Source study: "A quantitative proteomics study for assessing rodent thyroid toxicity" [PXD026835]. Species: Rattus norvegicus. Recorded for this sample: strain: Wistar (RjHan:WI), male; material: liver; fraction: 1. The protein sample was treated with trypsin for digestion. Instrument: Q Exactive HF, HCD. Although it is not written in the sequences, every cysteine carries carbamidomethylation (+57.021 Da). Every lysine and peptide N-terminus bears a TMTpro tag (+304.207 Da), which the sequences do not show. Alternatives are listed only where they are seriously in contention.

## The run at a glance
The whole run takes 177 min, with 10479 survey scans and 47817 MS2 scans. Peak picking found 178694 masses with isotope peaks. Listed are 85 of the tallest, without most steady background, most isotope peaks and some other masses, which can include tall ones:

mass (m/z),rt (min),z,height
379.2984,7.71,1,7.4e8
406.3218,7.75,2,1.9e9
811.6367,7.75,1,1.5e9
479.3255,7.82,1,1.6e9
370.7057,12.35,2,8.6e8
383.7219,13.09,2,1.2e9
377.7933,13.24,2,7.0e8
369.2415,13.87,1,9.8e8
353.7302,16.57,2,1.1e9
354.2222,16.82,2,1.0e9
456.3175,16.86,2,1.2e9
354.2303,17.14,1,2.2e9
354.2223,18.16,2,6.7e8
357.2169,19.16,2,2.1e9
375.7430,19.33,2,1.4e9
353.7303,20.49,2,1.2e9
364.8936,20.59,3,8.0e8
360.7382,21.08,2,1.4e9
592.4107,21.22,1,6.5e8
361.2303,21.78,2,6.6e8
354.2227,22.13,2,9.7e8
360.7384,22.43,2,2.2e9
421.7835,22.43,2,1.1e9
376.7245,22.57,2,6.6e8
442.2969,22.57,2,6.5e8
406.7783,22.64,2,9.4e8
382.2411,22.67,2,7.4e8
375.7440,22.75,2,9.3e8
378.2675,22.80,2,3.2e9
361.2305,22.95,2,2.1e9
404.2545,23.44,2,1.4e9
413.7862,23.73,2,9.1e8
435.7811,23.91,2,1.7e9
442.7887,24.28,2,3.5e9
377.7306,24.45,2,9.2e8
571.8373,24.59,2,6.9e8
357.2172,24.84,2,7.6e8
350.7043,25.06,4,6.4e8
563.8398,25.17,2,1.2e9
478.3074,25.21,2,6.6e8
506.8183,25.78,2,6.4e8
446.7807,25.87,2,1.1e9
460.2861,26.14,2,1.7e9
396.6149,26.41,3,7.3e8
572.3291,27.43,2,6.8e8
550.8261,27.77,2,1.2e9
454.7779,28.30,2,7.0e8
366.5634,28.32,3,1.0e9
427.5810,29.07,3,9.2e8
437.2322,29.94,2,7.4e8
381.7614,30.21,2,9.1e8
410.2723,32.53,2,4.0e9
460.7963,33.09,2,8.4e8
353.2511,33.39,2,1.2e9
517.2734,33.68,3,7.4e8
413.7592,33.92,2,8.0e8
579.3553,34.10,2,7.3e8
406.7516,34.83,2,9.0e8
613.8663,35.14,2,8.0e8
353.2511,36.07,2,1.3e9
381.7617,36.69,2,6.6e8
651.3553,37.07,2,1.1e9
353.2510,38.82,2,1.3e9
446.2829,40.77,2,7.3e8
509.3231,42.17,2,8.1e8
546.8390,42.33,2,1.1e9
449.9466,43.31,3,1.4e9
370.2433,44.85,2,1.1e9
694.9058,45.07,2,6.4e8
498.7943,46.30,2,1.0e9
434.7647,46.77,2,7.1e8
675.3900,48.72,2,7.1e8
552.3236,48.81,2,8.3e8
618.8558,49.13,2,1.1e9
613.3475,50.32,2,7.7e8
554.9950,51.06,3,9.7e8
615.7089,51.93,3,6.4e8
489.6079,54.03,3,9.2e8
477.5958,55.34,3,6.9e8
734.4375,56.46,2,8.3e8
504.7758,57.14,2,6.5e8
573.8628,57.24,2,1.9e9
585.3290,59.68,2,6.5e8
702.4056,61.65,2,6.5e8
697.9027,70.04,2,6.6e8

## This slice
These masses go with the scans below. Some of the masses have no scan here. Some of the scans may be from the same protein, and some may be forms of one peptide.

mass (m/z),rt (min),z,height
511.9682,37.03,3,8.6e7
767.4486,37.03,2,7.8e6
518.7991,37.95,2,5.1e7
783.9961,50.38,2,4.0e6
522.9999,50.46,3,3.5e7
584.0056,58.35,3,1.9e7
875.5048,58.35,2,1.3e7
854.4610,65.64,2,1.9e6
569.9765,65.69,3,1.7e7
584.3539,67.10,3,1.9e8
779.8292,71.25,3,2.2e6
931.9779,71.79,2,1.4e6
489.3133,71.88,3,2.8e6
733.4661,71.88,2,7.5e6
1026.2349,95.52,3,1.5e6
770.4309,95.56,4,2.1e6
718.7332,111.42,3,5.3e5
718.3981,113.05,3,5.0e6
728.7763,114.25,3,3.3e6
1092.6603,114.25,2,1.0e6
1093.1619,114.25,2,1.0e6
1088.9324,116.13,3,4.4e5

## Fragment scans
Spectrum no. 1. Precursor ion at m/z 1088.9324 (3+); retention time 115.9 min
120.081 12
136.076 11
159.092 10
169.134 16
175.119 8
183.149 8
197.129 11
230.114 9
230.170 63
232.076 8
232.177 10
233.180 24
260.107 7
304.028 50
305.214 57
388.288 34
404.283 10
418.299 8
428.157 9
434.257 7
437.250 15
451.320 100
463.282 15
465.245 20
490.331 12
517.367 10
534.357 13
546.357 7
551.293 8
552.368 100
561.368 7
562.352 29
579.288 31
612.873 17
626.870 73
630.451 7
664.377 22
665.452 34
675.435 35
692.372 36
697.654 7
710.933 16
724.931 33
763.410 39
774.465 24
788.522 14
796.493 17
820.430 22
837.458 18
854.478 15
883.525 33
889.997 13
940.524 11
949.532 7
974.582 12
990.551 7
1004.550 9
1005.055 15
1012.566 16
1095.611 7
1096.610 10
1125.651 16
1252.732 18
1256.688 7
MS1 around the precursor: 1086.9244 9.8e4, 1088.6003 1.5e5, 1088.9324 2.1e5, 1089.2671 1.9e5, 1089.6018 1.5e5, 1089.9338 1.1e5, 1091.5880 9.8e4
Peak identities: y1 451.320; y2 552.368; y3 665.452; y4 796.493; y5 883.525; y6 1012.566; y7 1125.651; y8 1256.688; b1 465.245; b2 579.288; b3 692.372; b4 763.410; b5 820.430; b6 1252.732; b6++ 626.870; b8++ 724.931; b9++ 774.465; b10++ 854.478; b11++ 889.997; b12++ 940.524; b13++ 1004.550; y2-H2O 534.357; a1 437.250; a2 551.293; a3 664.377; int(PV-CO) 169.134; int(PV) 197.129; int(TQ) 230.114; int(CA) 232.076; int(VC) 260.107; int(GK) 490.331; int(AGK) 561.368; tag ion 305.214; b13++ isotope 1005.055
Leading candidate: CNLAGKPVVCATQMLESMITK at M+1 (0.99)

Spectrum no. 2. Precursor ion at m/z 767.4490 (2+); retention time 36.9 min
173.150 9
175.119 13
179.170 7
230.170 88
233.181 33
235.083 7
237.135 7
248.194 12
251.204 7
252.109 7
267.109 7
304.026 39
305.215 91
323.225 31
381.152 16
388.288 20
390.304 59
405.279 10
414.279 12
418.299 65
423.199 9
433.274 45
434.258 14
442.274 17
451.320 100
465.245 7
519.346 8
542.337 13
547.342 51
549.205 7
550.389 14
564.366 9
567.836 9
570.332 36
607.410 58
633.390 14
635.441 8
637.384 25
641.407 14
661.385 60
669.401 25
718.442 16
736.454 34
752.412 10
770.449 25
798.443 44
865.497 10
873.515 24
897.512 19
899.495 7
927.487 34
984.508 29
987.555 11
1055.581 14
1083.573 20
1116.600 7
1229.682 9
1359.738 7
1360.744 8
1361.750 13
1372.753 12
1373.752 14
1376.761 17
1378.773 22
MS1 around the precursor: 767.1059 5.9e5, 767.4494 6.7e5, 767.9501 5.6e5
Peak identities: y1 451.320; y2 550.389; y3 607.410; y4 736.454; y5 873.515; y6 987.555; y7 1116.600; b1 418.299; b2 547.342; b3 661.385; b4 798.443; b5 927.487; b6 984.508; b7 1083.573; y4-H2O 718.442; a1 390.304; a2 519.346; a3 633.390; a4 770.449; a5 899.495; a7 1055.581; int(NH) 252.109; int(HE) 267.109; int(ENH) 381.152; int(HEGV) 423.199; tag ion 305.215
Leading candidate: IENHEGVK (0.99)

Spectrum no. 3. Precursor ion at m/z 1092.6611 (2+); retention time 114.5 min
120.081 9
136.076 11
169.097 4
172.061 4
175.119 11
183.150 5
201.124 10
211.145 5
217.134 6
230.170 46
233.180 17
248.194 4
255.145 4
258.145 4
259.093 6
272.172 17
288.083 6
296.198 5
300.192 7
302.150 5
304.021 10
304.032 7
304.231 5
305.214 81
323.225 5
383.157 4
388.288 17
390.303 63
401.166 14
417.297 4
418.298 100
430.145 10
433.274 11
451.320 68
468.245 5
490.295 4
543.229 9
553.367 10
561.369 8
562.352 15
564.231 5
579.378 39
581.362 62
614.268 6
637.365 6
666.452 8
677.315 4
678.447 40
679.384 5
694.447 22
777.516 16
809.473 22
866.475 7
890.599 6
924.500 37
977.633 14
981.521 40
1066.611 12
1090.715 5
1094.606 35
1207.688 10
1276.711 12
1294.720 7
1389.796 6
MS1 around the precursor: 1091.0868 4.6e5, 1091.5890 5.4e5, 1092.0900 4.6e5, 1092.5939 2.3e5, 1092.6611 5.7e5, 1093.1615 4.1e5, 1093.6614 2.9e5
Peak identities: y1 451.320; y2 579.378; y3 678.447; y4 777.516; y5 890.599; y6 977.633; y7 1090.715; b1 418.298; b2 581.362; b3 694.447; b4 809.473; b5 924.500; b6 981.521; b7 1094.606; b8 1207.688; b9 1294.720; y2-H2O 561.369; y2-NH3 562.352; b9-H2O 1276.711; b10-H2O 1389.796; a1 390.303; a2 553.367; a3 666.452; a7 1066.611; int(IS) 201.124; int(DDG) 288.083; int(SLV) 300.192; int(IDDG) 401.166; imm. Y 136.076; tag ion 305.214
Leading candidate: IYIDDGLISLVVQK (0.99)

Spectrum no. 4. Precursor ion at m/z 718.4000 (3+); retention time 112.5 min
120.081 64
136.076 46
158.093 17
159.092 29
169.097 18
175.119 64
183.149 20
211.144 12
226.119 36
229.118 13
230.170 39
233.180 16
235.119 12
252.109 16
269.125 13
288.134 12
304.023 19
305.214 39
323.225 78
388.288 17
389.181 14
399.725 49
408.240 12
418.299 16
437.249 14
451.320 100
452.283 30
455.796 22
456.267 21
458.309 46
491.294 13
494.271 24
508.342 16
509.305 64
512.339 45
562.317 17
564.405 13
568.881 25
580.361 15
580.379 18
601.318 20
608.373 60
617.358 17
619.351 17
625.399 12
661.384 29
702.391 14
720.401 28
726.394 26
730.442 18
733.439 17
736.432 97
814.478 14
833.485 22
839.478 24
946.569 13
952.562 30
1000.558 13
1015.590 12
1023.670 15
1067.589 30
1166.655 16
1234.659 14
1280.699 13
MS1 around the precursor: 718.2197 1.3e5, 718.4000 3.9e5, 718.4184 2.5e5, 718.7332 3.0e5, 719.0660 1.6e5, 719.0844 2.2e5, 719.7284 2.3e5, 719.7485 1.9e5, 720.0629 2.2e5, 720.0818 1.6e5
Peak identities: y1 175.119; y6 726.394; y7 839.478; y8 952.562; y9 1067.589; y10 1166.655; y11 1280.699; b1 452.283; b2 509.305; b3 608.373; b4 736.432; b5++ 437.249; b6++ 494.271; b8++ 601.318; y1-NH3 158.093; b2-H2O 491.294; a3 580.379; imm. F 120.081; tag ion 305.214
Leading candidate: FGVQHNVDIIFASFVR (0.99)

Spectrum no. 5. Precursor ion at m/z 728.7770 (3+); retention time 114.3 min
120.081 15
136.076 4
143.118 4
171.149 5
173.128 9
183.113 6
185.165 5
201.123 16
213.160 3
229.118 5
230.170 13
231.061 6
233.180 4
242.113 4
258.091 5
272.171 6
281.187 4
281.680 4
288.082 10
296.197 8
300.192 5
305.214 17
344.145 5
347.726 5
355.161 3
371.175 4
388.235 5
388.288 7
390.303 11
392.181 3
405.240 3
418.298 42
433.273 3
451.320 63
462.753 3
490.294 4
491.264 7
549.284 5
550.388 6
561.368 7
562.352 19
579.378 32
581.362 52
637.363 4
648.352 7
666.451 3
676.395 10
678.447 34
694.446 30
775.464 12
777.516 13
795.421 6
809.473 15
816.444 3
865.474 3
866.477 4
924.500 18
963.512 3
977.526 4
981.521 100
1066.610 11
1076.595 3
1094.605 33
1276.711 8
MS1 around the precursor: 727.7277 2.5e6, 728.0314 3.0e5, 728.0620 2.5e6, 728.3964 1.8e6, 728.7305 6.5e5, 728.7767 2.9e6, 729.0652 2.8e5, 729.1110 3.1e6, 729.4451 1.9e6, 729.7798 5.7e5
The same neutral mass as scan 3, at another charge and at about the same time. The peaks in common include that scan's b4, b5, b6, b7, y1, y2, y3 and y4.
Peak identities: y1 451.320; y2 579.378; y3 678.447; y4 777.516; b1 418.298; b2 581.362; b3 694.446; b4 809.473; b5 924.500; b6 981.521; b7 1094.605; y2-H2O 561.368; y2-NH3 562.352; y2-NH3++ 281.680; b6-H2O 963.512; b7-H2O 1076.595; b9-H2O 1276.711; a1 390.303; a3 666.451; a7 1066.610; int(IS-CO) 173.128; int(IS-H2O) 183.113; int(LV-CO) 185.165; int(IS) 201.123; int(LV) 213.160; int(ID) 229.118; int(DD) 231.061; int(DDG) 288.082; int(SLV) 300.192; int(IDD) 344.145; int(YID) 392.181; imm. Y 136.076; tag ion 305.214
Leading candidate: IYIDDGLISLVVQK (0.99)

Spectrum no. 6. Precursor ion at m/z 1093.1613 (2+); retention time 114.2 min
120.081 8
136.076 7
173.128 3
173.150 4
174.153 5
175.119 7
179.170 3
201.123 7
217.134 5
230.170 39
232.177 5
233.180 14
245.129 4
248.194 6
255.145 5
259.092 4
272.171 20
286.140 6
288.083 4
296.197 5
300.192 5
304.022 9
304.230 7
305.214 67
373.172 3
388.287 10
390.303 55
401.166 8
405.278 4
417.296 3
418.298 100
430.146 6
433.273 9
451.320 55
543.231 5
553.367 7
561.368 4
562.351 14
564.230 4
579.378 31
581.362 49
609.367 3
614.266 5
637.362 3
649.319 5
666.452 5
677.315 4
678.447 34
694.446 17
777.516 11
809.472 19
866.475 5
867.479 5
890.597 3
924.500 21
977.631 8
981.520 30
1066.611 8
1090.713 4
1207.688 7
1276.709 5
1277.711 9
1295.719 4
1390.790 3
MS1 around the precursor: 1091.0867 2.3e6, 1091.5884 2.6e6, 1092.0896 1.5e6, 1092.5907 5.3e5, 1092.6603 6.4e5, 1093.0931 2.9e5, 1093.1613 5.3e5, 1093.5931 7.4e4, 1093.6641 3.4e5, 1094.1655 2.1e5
Peak identities: y1 451.320; y2 579.378; y3 678.447; y4 777.516; y5 890.597; y6 977.631; y7 1090.713; b1 418.298; b2 581.362; b3 694.446; b4 809.472; b5 924.500; b6 981.520; b8 1207.688; y2-H2O 561.368; y2-NH3 562.351; b9-H2O 1276.709; a1 390.303; a2 553.367; a3 666.452; int(IS-CO) 173.128; int(IS) 201.123; int(DGL) 286.140; int(DDG) 288.083; int(SLV) 300.192; int(IDDG) 401.166; imm. Y 136.076; tag ion 305.214; b9-H2O isotope 1277.711
Leading candidate: IYIDDGLISLVVQK at M+1 (0.99)

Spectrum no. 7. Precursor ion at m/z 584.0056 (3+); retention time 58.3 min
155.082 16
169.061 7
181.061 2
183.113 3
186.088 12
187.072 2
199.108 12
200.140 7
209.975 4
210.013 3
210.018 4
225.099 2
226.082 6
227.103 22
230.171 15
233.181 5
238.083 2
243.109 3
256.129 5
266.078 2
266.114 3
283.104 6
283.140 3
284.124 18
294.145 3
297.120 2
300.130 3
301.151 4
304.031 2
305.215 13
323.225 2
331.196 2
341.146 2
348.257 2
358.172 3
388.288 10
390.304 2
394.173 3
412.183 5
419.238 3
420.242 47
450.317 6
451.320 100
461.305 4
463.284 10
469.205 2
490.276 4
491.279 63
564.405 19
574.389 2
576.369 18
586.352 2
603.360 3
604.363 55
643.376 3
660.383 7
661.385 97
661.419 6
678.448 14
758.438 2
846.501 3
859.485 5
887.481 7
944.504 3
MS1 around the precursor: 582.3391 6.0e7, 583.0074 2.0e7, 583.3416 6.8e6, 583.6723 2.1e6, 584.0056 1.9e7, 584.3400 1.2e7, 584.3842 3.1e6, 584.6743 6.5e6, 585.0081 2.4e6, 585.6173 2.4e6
Peak identities: y1 451.320; y2 564.405; y3 678.448; b1 420.242; b2 491.279; b3 604.363; b4 661.385; b5 758.438; b6 887.481; b7 944.504; y3-NH3 661.419; y5-NH3 846.501; b3-H2O 586.352; b4-H2O 643.376; a2 463.284; a3 576.369; a6 859.485; int(GP) 155.082; int(EG-H2O) 169.061; int(GQ) 186.088; int(EG) 187.072; int(PE-CO) 199.108; int(PE) 227.103; int(QN) 243.109; int(GPE-H2O) 266.114; int(GPE) 284.124; int(GQN) 300.130; int(GPEG) 341.146; int(PEGQ) 412.183; tag ion 305.215
Leading candidate: DALGPEGQNIK (0.99)

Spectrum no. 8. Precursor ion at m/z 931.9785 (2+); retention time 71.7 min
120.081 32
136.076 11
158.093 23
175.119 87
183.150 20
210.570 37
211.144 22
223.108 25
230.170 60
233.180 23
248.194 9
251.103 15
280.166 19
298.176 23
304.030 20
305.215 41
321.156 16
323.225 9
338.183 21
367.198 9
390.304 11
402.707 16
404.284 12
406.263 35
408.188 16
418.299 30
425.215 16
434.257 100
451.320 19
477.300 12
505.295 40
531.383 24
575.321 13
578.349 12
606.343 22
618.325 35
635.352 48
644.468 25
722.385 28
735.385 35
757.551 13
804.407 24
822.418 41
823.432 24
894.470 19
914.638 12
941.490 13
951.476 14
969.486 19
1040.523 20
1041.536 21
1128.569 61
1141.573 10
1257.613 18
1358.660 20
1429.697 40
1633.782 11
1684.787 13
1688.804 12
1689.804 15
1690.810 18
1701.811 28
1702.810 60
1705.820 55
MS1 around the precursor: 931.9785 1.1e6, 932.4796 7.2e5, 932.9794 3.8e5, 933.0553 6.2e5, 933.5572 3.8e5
Peak identities: y1 175.119; y2 338.183; y3 425.215; y5 635.352; y6 722.385; y7 823.432; y8 894.470; y9 1041.536; y10 1128.569; y11 1257.613; y12 1358.660; y13 1429.697; b1 434.257; b2 505.295; b3 606.343; b4 735.385; b5 822.418; b6 969.486; b7 1040.523; b8 1141.573; y1-NH3 158.093; y2-NH3 321.156; y3-NH3 408.188; y5-NH3 618.325; b5-H2O 804.407; b6-H2O 951.476; a1 406.263; a2 477.300; a3 578.349; a6 941.490; int(PL-CO) 183.150; int(PL) 211.144; int(SY-CO) 223.108; int(SY) 251.103; int(SPL-H2O) 280.166; int(SPL) 298.176; imm. F 120.081; imm. Y 136.076; tag ion 305.215
Leading candidate: EATESFATSPLSYR (0.99)

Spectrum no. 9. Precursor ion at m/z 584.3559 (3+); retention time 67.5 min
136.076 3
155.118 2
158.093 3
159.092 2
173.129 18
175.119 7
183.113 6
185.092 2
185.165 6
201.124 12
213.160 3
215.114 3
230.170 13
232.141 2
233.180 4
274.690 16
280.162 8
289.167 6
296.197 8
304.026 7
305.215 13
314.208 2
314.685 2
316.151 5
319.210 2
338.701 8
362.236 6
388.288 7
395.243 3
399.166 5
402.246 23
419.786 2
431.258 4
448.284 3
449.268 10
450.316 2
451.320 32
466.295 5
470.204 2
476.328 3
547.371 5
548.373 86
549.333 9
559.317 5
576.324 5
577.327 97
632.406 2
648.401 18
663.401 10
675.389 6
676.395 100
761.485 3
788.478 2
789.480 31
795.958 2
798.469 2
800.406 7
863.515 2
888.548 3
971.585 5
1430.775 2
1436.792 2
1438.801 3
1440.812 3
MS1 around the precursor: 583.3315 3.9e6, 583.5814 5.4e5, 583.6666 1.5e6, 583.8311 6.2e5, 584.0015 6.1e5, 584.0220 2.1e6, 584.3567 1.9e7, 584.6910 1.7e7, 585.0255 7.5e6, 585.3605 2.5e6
Peak identities: y1 451.320; y2 548.373; y2++ 274.690; y3 663.401; y5 863.515; b1 362.236; b2 449.268; b3 577.327; b4 676.395; b5 789.480; b6 888.548; b2-H2O 431.258; b3-H2O 559.317; b7-H2O 971.585; a3 549.333; a4 648.401; a5 761.485; int(VT-CO) 173.129; int(VT-H2O) 183.113; int(VL-CO) 185.165; int(VT) 201.124; int(VL) 213.160; int(LVT-H2O) 296.197; int(LVT) 314.208; int(TVD) 316.151; tag ion 305.215
Leading candidate: GSQVLVTVDPK (0.99)

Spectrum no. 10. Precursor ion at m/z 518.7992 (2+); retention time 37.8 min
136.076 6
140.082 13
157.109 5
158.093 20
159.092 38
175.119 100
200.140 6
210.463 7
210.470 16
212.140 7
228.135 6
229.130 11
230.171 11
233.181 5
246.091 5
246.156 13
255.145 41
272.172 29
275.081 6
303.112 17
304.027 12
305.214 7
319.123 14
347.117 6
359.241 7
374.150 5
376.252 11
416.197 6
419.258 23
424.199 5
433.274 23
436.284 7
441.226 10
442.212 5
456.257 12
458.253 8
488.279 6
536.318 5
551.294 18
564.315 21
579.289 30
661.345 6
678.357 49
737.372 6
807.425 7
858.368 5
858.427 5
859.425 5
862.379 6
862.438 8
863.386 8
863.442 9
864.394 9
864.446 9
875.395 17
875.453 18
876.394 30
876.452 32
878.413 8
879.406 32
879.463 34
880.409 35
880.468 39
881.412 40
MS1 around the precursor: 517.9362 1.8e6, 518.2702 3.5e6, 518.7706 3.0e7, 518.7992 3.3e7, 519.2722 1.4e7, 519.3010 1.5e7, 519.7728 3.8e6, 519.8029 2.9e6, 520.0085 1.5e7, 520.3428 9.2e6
Peak identities: y1 175.119; y2 246.156; y3 359.241; y6 661.345; b1 376.252; b2 433.274; b3 564.315; b4 678.357; y1-H2O 157.109; y1-NH3 158.093; y2-NH3 229.130; y4-NH3 456.257; a3 536.318; int(GMN) 303.112; int(GMNI) 416.197; tag ion 305.214
Leading candidate: AGMNIAR (0.99)

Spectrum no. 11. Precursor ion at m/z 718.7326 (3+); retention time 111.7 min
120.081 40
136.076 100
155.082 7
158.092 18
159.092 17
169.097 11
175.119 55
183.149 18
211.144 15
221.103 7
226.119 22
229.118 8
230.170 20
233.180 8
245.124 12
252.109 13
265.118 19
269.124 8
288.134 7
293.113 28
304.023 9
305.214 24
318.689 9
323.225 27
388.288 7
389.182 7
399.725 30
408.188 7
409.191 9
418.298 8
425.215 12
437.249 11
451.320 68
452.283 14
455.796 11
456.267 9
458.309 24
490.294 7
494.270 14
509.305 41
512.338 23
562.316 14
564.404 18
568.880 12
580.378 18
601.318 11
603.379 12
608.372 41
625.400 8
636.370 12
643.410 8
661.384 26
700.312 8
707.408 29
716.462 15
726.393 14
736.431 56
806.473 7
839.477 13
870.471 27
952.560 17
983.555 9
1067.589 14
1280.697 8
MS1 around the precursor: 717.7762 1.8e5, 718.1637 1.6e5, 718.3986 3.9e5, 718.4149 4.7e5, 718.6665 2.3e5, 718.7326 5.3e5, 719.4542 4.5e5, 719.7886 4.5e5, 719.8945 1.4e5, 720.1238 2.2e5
Peak identities: y1 175.119; y6 726.393; y7 839.477; y8 952.560; y9 1067.589; y11 1280.697; b1 452.283; b2 509.305; b3 608.372; b4 736.431; b5++ 437.249; b6++ 494.270; b8++ 601.318; y1-NH3 158.092; a3 580.378; imm. F 120.081; tag ion 305.214
Leading candidate: FGVQHNVDIIFASFVR at M+1 (0.99)

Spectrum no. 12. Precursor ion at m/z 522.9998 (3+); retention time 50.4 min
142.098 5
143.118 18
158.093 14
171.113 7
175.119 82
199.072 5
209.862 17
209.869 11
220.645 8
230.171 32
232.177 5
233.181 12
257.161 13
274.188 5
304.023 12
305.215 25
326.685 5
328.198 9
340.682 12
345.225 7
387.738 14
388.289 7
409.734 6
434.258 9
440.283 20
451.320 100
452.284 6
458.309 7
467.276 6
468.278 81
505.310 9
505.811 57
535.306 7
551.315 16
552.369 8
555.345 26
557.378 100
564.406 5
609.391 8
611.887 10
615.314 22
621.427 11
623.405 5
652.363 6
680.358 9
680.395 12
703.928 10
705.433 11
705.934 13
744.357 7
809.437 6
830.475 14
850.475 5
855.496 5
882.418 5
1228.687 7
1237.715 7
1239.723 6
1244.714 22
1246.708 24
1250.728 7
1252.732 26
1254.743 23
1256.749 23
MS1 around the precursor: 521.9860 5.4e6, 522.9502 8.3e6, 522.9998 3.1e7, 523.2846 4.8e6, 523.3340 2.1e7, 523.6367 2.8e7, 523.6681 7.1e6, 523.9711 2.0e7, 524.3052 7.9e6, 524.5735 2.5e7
Peak identities: y1 175.119; y2 274.188; y3 345.225; y4 458.309; y5 557.378; y8 830.475; b4++ 505.811; b5++ 555.345; b6++ 611.887; y1-NH3 158.093; y2-NH3 257.161; y3-NH3 328.198; tag ion 305.215
Leading candidate: KASDVLAVR (0.99)

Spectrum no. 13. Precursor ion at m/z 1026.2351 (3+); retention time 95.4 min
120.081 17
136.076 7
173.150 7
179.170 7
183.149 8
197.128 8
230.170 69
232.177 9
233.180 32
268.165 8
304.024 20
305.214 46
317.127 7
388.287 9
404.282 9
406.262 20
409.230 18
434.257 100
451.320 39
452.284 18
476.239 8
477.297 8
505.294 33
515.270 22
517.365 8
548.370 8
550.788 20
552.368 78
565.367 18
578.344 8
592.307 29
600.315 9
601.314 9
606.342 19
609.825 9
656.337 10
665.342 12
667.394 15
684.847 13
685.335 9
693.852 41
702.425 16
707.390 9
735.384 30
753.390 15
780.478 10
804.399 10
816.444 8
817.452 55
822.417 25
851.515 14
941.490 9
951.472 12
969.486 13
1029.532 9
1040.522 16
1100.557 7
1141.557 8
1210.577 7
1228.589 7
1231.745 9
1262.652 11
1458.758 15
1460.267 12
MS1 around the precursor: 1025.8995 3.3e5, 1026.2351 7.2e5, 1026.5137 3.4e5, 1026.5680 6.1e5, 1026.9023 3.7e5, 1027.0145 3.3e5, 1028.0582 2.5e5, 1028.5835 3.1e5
Peak identities: y1 451.320; y2 552.368; y3 667.394; y4 780.478; y5 851.515; b1 434.257; b2 505.294; b3 606.342; b4 735.384; b5 822.417; b6 969.486; b7 1040.522; b5-H2O 804.399; b6-H2O 951.472; a1 406.262; a2 477.297; a3 578.344; a4 707.390; a6 941.490; int(PV) 197.128; int(PVA) 268.165; int(PVAIA) 452.284; int(PVAIAL) 565.367; imm. F 120.081; imm. Y 136.076; tag ion 305.214
Leading candidate: EATESFATSPLSYRPVAIALDTK at M+1 (0.99)

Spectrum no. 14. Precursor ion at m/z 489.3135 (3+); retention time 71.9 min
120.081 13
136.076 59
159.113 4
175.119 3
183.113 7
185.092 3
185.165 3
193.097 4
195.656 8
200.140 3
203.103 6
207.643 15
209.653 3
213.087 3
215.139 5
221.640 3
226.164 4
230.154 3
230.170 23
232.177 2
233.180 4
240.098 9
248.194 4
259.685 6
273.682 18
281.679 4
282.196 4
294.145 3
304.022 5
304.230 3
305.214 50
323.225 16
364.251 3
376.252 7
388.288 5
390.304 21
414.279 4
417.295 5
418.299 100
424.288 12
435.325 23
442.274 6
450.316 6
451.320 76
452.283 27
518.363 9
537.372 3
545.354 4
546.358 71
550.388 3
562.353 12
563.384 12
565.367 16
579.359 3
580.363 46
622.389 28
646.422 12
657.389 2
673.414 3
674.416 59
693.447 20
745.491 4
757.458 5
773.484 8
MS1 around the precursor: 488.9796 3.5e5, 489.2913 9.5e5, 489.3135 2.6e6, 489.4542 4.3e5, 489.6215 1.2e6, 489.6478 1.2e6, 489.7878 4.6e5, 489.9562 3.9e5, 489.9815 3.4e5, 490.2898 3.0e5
Peak identities: y1 451.320; y1++ 226.164; y2 580.363; y3 693.447; b1 418.299; b2 546.358; b3 674.416; b4 773.484; y2-H2O 562.353; y2-H2O++ 281.679; b3-NH3 657.389; a1 390.304; a2 518.363; a3 646.422; a4 745.491; tag ion 305.214
Leading candidate: LQQVLEK (0.99)

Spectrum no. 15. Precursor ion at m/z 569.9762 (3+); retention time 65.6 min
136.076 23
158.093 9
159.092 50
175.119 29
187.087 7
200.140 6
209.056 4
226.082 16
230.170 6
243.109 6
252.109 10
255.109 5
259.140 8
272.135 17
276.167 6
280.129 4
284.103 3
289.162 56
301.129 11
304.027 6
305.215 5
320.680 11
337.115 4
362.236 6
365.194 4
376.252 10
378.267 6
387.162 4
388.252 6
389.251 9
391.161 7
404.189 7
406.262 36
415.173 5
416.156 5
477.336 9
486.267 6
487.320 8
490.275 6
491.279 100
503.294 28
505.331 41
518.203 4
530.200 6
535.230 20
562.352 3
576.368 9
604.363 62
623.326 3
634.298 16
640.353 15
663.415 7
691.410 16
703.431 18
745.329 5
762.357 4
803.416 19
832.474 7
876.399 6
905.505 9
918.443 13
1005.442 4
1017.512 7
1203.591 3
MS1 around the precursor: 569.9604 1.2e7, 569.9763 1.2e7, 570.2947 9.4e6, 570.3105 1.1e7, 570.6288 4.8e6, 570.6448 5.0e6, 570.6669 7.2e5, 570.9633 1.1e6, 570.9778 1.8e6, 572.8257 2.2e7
Peak identities: y1 175.119; y2 276.167; y3 389.251; y4 503.294; y5 640.353; y5++ 320.680; y6 803.416; y7 918.443; y8 1017.512; y9 1203.591; b1 406.262; b2 505.331; b3 691.410; b5 905.505; y1-NH3 158.093; y2-NH3 259.140; y4-NH3 486.267; y5-NH3 623.326; b2-H2O 487.320; a1 378.267; a2 477.336; a3 663.415; int(HN) 252.109; int(YH) 301.129; int(HNI) 365.194; int(YHN) 415.173; int(DYH) 416.156; int(DYHN) 530.200; imm. Y 136.076; imm. W 159.092; tag ion 305.215
Leading candidate: TVWVDYHNITR (0.99)
Probably co-isolated: ADIVENQVMDNR, 3+, precursor 569.96. Ions: y2 289.162; y3 404.189; b2 491.279; y4 535.230; b3 604.363; y5 634.298; b4 703.431; y6 762.357; b5 832.474; y7 876.399; y8 1005.442

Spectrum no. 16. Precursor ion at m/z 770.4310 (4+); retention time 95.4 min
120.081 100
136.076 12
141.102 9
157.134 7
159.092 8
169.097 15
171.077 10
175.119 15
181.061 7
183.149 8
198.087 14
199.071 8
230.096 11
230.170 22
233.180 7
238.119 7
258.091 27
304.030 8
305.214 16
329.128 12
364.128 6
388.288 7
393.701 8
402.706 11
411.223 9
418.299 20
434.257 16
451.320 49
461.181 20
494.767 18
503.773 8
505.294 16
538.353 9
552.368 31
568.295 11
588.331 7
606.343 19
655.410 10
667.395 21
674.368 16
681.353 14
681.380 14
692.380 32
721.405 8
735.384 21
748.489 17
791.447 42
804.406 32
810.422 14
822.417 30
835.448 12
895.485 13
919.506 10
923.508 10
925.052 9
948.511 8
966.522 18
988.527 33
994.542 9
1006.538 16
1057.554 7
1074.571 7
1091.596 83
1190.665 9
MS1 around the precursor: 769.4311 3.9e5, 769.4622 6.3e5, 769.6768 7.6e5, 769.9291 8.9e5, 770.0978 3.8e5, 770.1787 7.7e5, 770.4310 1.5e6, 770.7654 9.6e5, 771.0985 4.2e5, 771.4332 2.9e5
Peak identities: y1 451.320; y2 552.368; y3 667.395; b1 434.257; b2 505.294; b3 606.343; b4 735.384; b5 822.417; b3-H2O 588.331; b5-H2O 804.406; imm. F 120.081; imm. Y 136.076; tag ion 305.214
Leading candidate: EATESFATSPLSYRPVAIALDTK at M+3 (0.90)

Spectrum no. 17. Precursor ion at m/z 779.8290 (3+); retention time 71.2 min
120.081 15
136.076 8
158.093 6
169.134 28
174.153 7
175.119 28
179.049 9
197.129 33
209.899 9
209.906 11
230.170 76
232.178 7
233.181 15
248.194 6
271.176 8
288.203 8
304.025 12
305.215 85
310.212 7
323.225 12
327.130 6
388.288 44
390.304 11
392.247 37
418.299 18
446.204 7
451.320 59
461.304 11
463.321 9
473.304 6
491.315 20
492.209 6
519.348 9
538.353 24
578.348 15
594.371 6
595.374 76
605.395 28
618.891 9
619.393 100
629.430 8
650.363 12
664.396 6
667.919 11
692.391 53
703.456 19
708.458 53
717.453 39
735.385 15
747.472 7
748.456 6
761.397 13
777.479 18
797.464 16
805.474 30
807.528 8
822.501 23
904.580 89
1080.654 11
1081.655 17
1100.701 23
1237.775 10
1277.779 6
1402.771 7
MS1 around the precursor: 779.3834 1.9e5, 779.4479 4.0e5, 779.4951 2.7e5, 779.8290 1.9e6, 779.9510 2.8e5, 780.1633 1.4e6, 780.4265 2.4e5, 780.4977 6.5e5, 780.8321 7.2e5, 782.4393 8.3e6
Peak identities: y1 451.320; y2 538.353; y3 595.374; y4 708.458; y5 807.528; y6 904.580; y8 1100.701; b1 392.247; b2 491.315; b3 578.348; b4 692.391; b5 805.474; b6 1237.775; b6++ 619.393; b7++ 667.919; b8++ 717.453; b2-H2O 473.304; a2 463.321; a4 664.396; a5 777.479; int(PV-CO) 169.134; int(PV) 197.129; int(PVI) 310.212; int(KPV) 629.430; int(SNLK) 747.472; tag ion 305.215
Leading candidate: SVSNLKPVPVIGSK (0.99)

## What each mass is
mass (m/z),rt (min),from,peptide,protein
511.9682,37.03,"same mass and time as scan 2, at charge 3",IENHEGVK,Pklr
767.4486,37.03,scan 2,IENHEGVK,Pklr
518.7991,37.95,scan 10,AGMNIAR,Pklr
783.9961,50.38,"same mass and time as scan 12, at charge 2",KASDVLAVR,Pklr
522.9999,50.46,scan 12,KASDVLAVR,Pklr
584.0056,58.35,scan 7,DALGPEGQNIK,Pklr
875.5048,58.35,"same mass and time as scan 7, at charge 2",DALGPEGQNIK,Pklr
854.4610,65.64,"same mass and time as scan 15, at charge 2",TVWVDYHNITR,Pklr
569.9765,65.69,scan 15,TVWVDYHNITR,Pklr
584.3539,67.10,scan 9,GSQVLVTVDPK,Pklr
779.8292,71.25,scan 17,SVSNLKPVPVIGSK,Sccpdh
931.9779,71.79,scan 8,EATESFATSPLSYR,Pklr
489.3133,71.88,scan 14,LQQVLEK,Sccpdh
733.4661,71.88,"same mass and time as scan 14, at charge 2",LQQVLEK,Sccpdh
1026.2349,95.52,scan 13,EATESFATSPLSYRPVAIALDTK at M+1,Pklr
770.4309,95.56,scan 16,EATESFATSPLSYRPVAIALDTK at M+3,Pklr
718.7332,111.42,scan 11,FGVQHNVDIIFASFVR at M+1,Pklr
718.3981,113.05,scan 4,FGVQHNVDIIFASFVR,Pklr
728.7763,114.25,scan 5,IYIDDGLISLVVQK,Pklr
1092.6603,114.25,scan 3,IYIDDGLISLVVQK,Pklr
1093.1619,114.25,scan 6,IYIDDGLISLVVQK at M+1,Pklr
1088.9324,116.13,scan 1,CNLAGKPVVCATQMLESMITK at M+1,Pklr

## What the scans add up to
- Scans 1, 2, 3, 4, 5, 6, 7, 8, 9, 10, 11, 12, 13, 15 and 16: 11 peptides of Pyruvate kinase PKLR (Pklr, P12928). These scans cover residues 110-116, 136-158, 180-190, 199-209, 217-230, 274-309, 314-321 and 360-380 of its 574 residues.
- Scans 14 and 17: 2 peptides of Saccharopine dehydrogenase-like oxidoreductase (Sccpdh, Q6AY30). These scans cover residues 52-58 and 215-228 of its 429 residues.